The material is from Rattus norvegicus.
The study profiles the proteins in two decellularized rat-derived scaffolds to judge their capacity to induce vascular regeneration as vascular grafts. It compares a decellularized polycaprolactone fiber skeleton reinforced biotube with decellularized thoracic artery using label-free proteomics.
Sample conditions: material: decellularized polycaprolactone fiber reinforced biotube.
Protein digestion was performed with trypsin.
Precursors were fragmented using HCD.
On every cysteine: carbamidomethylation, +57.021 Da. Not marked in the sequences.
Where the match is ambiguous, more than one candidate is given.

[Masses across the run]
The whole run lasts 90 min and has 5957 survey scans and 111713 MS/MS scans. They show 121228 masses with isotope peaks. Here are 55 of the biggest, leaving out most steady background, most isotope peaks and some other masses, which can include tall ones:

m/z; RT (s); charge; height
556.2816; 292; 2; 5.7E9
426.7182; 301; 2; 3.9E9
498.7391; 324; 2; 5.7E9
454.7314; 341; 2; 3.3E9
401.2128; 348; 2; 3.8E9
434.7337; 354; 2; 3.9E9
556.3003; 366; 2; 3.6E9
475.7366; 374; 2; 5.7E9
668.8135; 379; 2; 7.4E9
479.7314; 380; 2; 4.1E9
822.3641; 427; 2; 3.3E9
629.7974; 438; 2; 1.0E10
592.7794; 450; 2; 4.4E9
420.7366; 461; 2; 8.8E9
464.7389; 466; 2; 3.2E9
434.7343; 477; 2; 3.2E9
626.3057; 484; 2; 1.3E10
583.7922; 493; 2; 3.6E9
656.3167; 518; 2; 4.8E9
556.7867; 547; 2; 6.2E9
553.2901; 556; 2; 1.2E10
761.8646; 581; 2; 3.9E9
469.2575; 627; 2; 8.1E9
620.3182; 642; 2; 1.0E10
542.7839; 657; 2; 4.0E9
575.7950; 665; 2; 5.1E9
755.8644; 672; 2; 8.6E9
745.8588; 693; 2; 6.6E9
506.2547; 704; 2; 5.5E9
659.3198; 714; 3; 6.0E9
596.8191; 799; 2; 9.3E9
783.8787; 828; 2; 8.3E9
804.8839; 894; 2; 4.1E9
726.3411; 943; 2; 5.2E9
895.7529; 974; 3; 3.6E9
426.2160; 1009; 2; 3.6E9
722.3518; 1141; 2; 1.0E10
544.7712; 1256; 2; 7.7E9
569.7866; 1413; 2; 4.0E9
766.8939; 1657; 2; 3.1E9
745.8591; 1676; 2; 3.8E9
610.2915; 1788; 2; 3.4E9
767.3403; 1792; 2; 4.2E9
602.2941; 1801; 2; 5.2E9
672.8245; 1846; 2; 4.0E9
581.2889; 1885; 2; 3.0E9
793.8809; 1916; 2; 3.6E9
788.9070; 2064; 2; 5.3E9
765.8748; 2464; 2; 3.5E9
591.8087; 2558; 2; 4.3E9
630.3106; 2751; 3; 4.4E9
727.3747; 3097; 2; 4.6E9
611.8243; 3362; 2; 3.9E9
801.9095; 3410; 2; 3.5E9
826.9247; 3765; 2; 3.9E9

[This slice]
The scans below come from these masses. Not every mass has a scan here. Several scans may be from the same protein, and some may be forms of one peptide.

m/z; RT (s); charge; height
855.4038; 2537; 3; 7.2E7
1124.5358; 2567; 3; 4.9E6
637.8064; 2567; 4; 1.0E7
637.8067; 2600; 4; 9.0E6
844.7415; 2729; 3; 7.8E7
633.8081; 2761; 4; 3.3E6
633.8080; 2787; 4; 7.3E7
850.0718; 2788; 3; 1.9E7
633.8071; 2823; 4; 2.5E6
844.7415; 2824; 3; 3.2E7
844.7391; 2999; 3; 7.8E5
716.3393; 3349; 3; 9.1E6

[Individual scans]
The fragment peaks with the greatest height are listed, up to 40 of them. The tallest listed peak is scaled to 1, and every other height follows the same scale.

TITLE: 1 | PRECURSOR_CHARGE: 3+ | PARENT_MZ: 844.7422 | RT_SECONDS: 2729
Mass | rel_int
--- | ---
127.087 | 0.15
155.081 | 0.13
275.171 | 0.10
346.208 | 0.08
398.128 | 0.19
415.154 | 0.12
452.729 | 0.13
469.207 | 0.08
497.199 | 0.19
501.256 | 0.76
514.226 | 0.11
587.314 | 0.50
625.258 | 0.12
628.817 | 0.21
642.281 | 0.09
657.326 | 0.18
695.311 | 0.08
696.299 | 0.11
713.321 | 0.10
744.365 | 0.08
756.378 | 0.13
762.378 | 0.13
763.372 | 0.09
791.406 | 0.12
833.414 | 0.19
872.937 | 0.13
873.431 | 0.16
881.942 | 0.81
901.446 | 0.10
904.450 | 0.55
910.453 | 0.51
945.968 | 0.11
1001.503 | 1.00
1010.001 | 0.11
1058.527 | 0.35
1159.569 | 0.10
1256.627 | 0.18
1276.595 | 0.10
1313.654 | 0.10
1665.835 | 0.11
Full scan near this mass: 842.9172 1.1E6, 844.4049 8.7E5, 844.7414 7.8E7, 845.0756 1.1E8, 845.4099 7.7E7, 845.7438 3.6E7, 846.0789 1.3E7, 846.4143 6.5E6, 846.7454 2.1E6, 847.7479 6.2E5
Peak annotations: {"y3": 275.17, "y4": 346.21, "y7": 587.31, "y9": 791.41, "y10": 904.45, "y10(2+)": 452.73, "y11": 1001.50, "y11(2+)": 501.26, "y12": 1058.53, "y13": 1159.57, "y14": 1256.63, "y14(2+)": 628.82, "y15": 1313.65, "y15(2+)": 657.33, "y17(2+)": 756.38, "y19": 1665.84, "y19(2+)": 833.41, "y20(2+)": 881.94, "y21(2+)": 910.45, "y22(2+)": 945.97, "y24(2+)": 1010.00, "b5": 415.15, "b6": 514.23, "b8": 642.28, "b9": 713.32, "b16": 1276.60, "y20-18(2+)": 872.94, "y20-17(2+)": 873.43, "y21-18(2+)": 901.45, "b5-17": 398.13, "b6-17": 497.20, "b8-17": 625.26, "b9-18": 695.31, "b9-17": 696.30, "internal GP-28": 127.09, "internal GP": 155.08}
Candidate peptides:
1. GNDGAVGAAGPPGPTGPTGPP(ox)GFP(ox)GAAGAK: 0.75
Protein: Collagen alpha-1(I) chain (Col1a1, P02454), if the peptide is right

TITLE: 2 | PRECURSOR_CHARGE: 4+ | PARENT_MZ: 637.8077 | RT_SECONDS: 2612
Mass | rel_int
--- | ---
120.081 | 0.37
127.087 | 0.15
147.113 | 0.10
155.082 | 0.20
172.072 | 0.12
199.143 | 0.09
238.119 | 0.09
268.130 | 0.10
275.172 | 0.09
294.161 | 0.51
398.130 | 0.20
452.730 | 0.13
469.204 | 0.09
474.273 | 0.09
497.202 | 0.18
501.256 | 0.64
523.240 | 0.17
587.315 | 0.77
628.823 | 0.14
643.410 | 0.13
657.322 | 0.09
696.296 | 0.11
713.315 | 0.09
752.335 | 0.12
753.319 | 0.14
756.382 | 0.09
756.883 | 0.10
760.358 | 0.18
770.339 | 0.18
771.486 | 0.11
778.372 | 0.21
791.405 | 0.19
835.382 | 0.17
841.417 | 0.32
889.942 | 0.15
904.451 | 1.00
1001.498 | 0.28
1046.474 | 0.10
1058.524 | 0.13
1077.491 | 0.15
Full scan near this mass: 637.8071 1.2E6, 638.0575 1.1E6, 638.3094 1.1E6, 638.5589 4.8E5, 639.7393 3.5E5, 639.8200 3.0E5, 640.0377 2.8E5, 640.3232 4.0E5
Peak annotations: {"y1": 147.11, "y3": 275.17, "y6": 474.27, "y7": 587.32, "y7(2+)": 294.16, "y9": 791.41, "y10": 904.45, "y10(2+)": 452.73, "y11": 1001.50, "y11(2+)": 501.26, "y12": 1058.52, "y14(2+)": 628.82, "y15(2+)": 657.32, "y17(2+)": 756.38, "y19(2+)": 841.42, "y20(2+)": 889.94, "b2": 172.07, "b9": 713.32, "b10": 770.34, "b5-17": 398.13, "b6-17": 497.20, "b9-17": 696.30, "b10-18": 752.34, "b10-17": 753.32, "internal GP-28": 127.09, "internal GP": 155.08, "internal GPP(ox)": 268.13, "imm(F)": 120.08, "y17(2+)+i": 756.88}
Candidate peptides:
1. GNDGAVGAAGPP(ox)GPTGPTGPP(ox)GFP(ox)GAAGAK: 0.70
Protein: Collagen alpha-1(I) chain (Col1a1, P02454), if the peptide is right

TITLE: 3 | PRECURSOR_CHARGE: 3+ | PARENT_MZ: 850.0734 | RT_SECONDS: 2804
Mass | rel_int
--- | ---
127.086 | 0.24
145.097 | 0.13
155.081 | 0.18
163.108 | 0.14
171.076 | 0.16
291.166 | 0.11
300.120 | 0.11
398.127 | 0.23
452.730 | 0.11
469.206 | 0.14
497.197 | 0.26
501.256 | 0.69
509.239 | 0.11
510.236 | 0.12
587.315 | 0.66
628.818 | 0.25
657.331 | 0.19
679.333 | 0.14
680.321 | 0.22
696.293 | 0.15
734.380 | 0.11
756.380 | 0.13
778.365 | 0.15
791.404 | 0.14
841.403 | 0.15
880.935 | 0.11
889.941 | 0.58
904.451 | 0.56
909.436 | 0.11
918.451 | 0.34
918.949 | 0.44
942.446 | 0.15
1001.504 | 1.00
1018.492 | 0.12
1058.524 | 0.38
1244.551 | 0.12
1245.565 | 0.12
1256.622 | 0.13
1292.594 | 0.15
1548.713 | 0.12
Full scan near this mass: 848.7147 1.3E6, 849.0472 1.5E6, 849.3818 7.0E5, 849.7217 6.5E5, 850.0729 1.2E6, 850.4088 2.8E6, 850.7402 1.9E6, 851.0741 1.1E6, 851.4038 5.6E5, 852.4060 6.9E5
Peak annotations: nothing assigned
Candidate peptides: unassigned

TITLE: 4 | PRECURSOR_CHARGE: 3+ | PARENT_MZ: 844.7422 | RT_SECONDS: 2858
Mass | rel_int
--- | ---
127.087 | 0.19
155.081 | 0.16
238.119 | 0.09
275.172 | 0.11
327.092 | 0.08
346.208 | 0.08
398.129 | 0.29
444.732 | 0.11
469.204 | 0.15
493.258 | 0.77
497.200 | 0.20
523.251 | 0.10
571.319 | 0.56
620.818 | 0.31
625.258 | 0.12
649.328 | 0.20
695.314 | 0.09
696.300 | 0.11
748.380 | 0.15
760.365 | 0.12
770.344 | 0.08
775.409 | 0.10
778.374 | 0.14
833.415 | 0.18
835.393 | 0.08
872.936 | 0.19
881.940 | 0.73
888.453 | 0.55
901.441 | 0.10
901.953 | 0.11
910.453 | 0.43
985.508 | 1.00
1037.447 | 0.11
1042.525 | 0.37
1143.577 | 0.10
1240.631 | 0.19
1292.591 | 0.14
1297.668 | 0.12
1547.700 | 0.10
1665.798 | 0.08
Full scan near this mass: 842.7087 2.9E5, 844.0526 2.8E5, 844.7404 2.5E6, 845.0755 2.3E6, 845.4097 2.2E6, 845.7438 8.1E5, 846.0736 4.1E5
Peak annotations: {"y3": 275.17, "y4": 346.21, "y7": 571.32, "y9": 775.41, "y10": 888.45, "y10(2+)": 444.73, "y11": 985.51, "y11(2+)": 493.26, "y12": 1042.53, "y13": 1143.58, "y14": 1240.63, "y14(2+)": 620.82, "y15(2+)": 649.33, "y17(2+)": 748.38, "y19(2+)": 833.42, "y20(2+)": 881.94, "y21(2+)": 910.45, "b10": 770.34, "b16": 1292.59, "b19": 1547.70, "y20-18(2+)": 872.94, "y21-18(2+)": 901.44, "b4-17": 327.09, "b5-17": 398.13, "b6-17": 497.20, "b8-17": 625.26, "b9-18": 695.31, "b9-17": 696.30, "internal GP-28": 127.09, "internal GP": 155.08, "internal PP(ox)GPTG": 523.25}
Candidate peptides:
1. GNDGAVGAAGPP(ox)GPTGPTGPP(ox)GFPGAAGAK: 0.40
Protein: Collagen alpha-1(I) chain (Col1a1, P02454), if the peptide is right

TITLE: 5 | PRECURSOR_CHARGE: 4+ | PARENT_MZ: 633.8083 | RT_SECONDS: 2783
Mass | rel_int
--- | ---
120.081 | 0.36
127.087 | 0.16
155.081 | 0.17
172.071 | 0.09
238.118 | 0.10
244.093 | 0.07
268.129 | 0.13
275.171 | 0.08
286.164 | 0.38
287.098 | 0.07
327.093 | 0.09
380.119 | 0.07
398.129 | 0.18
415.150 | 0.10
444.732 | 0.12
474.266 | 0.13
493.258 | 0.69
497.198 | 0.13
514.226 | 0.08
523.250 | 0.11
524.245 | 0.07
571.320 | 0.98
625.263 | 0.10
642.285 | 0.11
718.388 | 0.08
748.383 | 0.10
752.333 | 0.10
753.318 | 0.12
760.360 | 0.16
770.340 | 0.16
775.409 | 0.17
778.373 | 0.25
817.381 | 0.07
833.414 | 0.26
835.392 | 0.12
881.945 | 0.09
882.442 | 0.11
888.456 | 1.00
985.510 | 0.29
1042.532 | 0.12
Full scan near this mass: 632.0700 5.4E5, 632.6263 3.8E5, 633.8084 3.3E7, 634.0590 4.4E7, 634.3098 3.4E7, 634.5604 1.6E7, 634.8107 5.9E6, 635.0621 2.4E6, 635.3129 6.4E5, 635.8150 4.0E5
Peak annotations: {"y3": 275.17, "y6": 474.27, "y7": 571.32, "y7(2+)": 286.16, "y8": 718.39, "y9": 775.41, "y10": 888.46, "y10(2+)": 444.73, "y11": 985.51, "y11(2+)": 493.26, "y12": 1042.53, "y17(2+)": 748.38, "y19(2+)": 833.41, "y20(2+)": 881.95, "b2": 172.07, "b3": 287.10, "b6": 514.23, "b8": 642.29, "b10": 770.34, "b4-17": 327.09, "b5-17": 398.13, "b6-17": 497.20, "b8-17": 625.26, "b10-18": 752.33, "b10-17": 753.32, "internal GP-28": 127.09, "internal GP": 155.08, "internal DGA": 244.09, "internal GPP(ox)": 268.13, "internal PP(ox)GPTG": 523.25, "imm(F)": 120.08, "y20(2+)+i": 882.44}
Candidate peptides:
1. GNDGAVGAAGPP(ox)GPTGPTGPP(ox)GFPGAAGAK: 0.70
Protein: Collagen alpha-1(I) chain (Col1a1, P02454), if the peptide is right

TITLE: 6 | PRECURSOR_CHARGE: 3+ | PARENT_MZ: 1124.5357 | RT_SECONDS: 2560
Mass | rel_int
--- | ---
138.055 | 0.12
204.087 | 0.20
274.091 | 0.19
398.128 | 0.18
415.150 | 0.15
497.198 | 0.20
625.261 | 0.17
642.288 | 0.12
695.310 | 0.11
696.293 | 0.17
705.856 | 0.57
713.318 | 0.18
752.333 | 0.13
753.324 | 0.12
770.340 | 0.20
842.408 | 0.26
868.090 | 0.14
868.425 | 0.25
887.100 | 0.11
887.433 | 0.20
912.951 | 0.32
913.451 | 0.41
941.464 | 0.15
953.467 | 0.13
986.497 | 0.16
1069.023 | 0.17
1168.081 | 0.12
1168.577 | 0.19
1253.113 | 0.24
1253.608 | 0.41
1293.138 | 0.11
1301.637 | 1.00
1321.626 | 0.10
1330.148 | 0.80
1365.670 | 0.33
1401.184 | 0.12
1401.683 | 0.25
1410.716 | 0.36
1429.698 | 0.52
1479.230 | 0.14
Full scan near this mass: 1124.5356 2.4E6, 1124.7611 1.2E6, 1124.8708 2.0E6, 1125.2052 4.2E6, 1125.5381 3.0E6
Peak annotations: {"y9": 842.41, "y16": 1410.72, "y16(2+)": 705.86, "y20(2+)": 912.95, "y21(2+)": 941.46, "y24(2+)": 1069.02, "y26(2+)": 1168.08, "y28(2+)": 1253.11, "y29(2+)": 1301.64, "y30(2+)": 1330.15, "y31(2+)": 1365.67, "y32(2+)": 1401.18, "y33(2+)": 1429.70, "y34(2+)": 1479.23, "b5": 415.15, "b8": 642.29, "b9": 713.32, "b10": 770.34, "y10-17": 953.47, "y29-17(2+)": 1293.14, "y30-17(2+)": 1321.63, "b5-17": 398.13, "b6-17": 497.20, "b8-17": 625.26, "b9-18": 695.31, "b9-17": 696.29, "b10-18": 752.33, "b10-17": 753.32, "y20(2+)+i": 913.45, "y26(2+)+i": 1168.58, "y28(2+)+i": 1253.61, "y32(2+)+i": 1401.68}
Candidate peptides:
1. GNDGAVGAAGPP(ox)GPTGPTGPP(ox)GFP(ox)GAAGAKGEAGPQGAR: 0.35
Protein: Collagen alpha-1(I) chain (Col1a1, P02454), if the peptide is right

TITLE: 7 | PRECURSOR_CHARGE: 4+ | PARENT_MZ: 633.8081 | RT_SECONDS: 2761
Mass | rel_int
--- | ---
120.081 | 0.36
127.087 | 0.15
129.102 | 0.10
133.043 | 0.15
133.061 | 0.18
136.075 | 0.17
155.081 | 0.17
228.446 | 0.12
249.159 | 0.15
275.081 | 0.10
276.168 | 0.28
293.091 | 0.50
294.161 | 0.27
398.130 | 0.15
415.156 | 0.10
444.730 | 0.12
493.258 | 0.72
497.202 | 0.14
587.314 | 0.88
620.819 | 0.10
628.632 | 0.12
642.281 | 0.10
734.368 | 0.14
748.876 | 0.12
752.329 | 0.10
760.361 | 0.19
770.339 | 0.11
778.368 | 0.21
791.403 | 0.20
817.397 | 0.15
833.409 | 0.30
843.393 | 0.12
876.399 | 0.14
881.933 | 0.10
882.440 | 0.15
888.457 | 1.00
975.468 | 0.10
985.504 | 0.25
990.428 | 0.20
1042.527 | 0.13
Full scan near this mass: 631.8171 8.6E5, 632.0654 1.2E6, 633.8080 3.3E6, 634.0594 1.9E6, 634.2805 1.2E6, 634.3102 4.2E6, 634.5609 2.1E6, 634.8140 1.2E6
Peak annotations: {"y7": 587.31, "y7(2+)": 294.16, "y9": 791.40, "y10": 888.46, "y10(2+)": 444.73, "y11": 985.50, "y11(2+)": 493.26, "y12": 1042.53, "y14(2+)": 620.82, "y19(2+)": 833.41, "y20(2+)": 881.93, "b5": 415.16, "b8": 642.28, "b10": 770.34, "y1-18": 129.10, "b5-17": 398.13, "b6-17": 497.20, "b10-18": 752.33, "internal GP-28": 127.09, "internal GP": 155.08, "imm(F)": 120.08, "y20(2+)+i": 882.44}
Candidate peptides:
1. GNDGAVGAAGPP(ox)GPTGPTGPPGFP(ox)GAAGAK: 0.35
Protein: Collagen alpha-1(I) chain (Col1a1, P02454), if the peptide is right

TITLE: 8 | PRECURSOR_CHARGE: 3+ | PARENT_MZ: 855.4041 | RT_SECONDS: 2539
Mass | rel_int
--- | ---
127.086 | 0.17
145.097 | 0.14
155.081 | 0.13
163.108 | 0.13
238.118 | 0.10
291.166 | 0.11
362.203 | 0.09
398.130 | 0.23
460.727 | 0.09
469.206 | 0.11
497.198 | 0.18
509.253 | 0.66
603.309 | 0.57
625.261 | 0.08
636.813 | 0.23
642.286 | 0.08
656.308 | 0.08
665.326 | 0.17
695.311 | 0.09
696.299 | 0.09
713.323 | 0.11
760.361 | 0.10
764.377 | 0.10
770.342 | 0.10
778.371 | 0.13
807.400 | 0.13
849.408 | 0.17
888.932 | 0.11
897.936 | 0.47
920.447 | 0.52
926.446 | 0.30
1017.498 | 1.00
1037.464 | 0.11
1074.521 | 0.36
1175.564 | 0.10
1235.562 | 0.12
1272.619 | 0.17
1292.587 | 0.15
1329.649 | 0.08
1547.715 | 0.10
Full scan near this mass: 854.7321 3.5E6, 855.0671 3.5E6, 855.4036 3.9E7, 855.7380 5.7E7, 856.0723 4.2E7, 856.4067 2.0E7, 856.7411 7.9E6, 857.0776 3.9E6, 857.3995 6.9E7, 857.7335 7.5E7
Peak annotations: nothing assigned
Candidate peptides: no peptide assigned

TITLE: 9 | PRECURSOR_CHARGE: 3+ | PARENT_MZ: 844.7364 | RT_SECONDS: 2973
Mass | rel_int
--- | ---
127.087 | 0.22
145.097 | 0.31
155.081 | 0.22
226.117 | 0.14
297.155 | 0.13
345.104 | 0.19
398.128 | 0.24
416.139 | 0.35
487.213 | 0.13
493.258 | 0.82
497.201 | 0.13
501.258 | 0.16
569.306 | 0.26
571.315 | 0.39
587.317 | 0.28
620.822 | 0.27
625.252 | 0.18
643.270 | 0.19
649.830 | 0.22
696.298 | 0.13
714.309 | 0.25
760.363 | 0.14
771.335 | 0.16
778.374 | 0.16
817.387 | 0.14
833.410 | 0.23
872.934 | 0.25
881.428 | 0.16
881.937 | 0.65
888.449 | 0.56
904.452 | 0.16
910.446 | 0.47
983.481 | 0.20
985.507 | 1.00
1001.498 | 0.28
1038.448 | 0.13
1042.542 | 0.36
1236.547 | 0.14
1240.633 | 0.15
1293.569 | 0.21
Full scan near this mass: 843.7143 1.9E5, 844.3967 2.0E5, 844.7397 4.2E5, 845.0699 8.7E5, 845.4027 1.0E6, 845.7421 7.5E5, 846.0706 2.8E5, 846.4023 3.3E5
Peak annotations: {"y7": 571.32, "y10": 888.45, "y11": 985.51, "y11(2+)": 493.26, "y12": 1042.54, "y14": 1240.63, "y14(2+)": 620.82, "y19(2+)": 833.41, "y20(2+)": 881.94, "y21(2+)": 910.45, "y20-18(2+)": 872.93, "y24-17(2+)": 1001.50, "b5-17": 398.13, "b6-17": 497.20, "b8-17": 625.25, "b9-17": 696.30, "internal GP-28": 127.09, "internal GP": 155.08, "internal AGP": 226.12, "internal AAGP": 297.16}
Candidate peptides:
1. GNDGAVGAAGPP(ox)GPTGPTGPP(ox)GFPGAAGAK: 0.25
2. GNDGAVGAAGPP(ox)GPTGPTGPPGFP(ox)GAAGAK: 0.10
Localization is not certain.
Protein: Collagen alpha-1(I) chain (Col1a1, P02454), if the peptide is right

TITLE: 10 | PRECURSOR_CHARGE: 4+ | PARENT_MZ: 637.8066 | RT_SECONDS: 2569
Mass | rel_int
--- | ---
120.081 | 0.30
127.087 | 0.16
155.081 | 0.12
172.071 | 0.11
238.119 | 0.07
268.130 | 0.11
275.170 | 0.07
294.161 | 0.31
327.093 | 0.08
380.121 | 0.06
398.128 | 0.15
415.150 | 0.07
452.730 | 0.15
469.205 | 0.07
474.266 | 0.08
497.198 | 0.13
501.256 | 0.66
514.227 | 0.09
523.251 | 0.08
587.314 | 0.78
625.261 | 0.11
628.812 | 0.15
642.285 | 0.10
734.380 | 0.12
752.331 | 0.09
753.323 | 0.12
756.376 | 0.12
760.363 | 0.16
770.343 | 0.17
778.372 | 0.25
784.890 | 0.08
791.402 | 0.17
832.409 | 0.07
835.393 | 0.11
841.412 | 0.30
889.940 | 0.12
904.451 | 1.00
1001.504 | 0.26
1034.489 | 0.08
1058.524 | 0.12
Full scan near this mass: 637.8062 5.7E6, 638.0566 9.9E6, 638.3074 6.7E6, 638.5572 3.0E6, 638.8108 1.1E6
Peak annotations: {"y3": 275.17, "y6": 474.27, "y7": 587.31, "y7(2+)": 294.16, "y8": 734.38, "y9": 791.40, "y10": 904.45, "y10(2+)": 452.73, "y11": 1001.50, "y11(2+)": 501.26, "y12": 1058.52, "y14(2+)": 628.81, "y17(2+)": 756.38, "y18(2+)": 784.89, "y19(2+)": 841.41, "y20(2+)": 889.94, "b2": 172.07, "b6": 514.23, "b8": 642.29, "b10": 770.34, "y19-18(2+)": 832.41, "b4-17": 327.09, "b5-17": 398.13, "b6-17": 497.20, "b8-17": 625.26, "b10-18": 752.33, "b10-17": 753.32, "internal GP-28": 127.09, "internal GP": 155.08, "internal GPP(ox)": 268.13, "internal PP(ox)GPTG": 523.25, "imm(F)": 120.08}
Candidate peptides:
1. GNDGAVGAAGPP(ox)GPTGPTGPP(ox)GFP(ox)GAAGAK: 0.90
Protein: Collagen alpha-1(I) chain (Col1a1, P02454)

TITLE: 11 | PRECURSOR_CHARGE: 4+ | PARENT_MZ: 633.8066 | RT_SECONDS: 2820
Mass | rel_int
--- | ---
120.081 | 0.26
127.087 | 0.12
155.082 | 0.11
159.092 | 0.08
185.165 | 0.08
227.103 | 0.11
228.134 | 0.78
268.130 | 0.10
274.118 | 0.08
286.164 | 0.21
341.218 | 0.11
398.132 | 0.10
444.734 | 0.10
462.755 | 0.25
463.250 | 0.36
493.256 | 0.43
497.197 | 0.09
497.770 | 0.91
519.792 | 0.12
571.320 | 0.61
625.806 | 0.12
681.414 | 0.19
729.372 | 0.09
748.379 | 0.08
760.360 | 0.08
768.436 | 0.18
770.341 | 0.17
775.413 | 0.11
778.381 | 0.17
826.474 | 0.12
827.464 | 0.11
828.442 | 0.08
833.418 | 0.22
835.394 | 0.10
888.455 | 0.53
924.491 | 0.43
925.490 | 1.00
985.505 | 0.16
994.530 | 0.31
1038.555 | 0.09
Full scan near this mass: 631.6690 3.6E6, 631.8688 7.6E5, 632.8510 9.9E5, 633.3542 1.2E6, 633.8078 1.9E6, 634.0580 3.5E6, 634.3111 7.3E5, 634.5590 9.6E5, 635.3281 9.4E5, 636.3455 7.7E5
Peak annotations: {"y7": 571.32, "y7(2+)": 286.16, "y9": 775.41, "y10": 888.46, "y10(2+)": 444.73, "y11": 985.51, "y11(2+)": 493.26, "y17(2+)": 748.38, "y19(2+)": 833.42, "b10": 770.34, "b5-17": 398.13, "b6-17": 497.20, "internal GAV": 228.13, "internal GPP(ox)": 268.13, "imm(F)": 120.08}
Candidate peptides:
1. GNDGAVGAAGPP(ox)GPTGPTGPP(ox)GFPGAAGAK: 0.35
Protein: Collagen alpha-1(I) chain (Col1a1, P02454), if the peptide is right

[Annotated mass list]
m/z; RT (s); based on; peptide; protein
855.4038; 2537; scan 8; unknown; -
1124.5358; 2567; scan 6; GNDGAVGAAGPP(ox)GPTGPTGPP(ox)GFP(ox)GAAGAKGEAGPQGAR (only a guess); Col1a1, if the peptide is right
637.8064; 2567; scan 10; GNDGAVGAAGPP(ox)GPTGPTGPP(ox)GFP(ox)GAAGAK; Col1a1
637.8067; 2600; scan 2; GNDGAVGAAGPP(ox)GPTGPTGPP(ox)GFP(ox)GAAGAK (uncertain); Col1a1, if the peptide is right
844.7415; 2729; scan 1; GNDGAVGAAGPPGPTGPTGPP(ox)GFP(ox)GAAGAK (uncertain); Col1a1, if the peptide is right
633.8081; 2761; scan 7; GNDGAVGAAGPP(ox)GPTGPTGPPGFP(ox)GAAGAK (only a guess); Col1a1, if the peptide is right
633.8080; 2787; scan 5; GNDGAVGAAGPP(ox)GPTGPTGPP(ox)GFPGAAGAK (uncertain); Col1a1, if the peptide is right
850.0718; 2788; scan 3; unknown; -
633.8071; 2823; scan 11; GNDGAVGAAGPP(ox)GPTGPTGPP(ox)GFPGAAGAK (only a guess); Col1a1, if the peptide is right
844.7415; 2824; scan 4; GNDGAVGAAGPP(ox)GPTGPTGPP(ox)GFPGAAGAK (only a guess); Col1a1, if the peptide is right
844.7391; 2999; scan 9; GNDGAVGAAGPP(ox)GPTGPTGPP(ox)GFPGAAGAK (only a guess); Col1a1, if the peptide is right
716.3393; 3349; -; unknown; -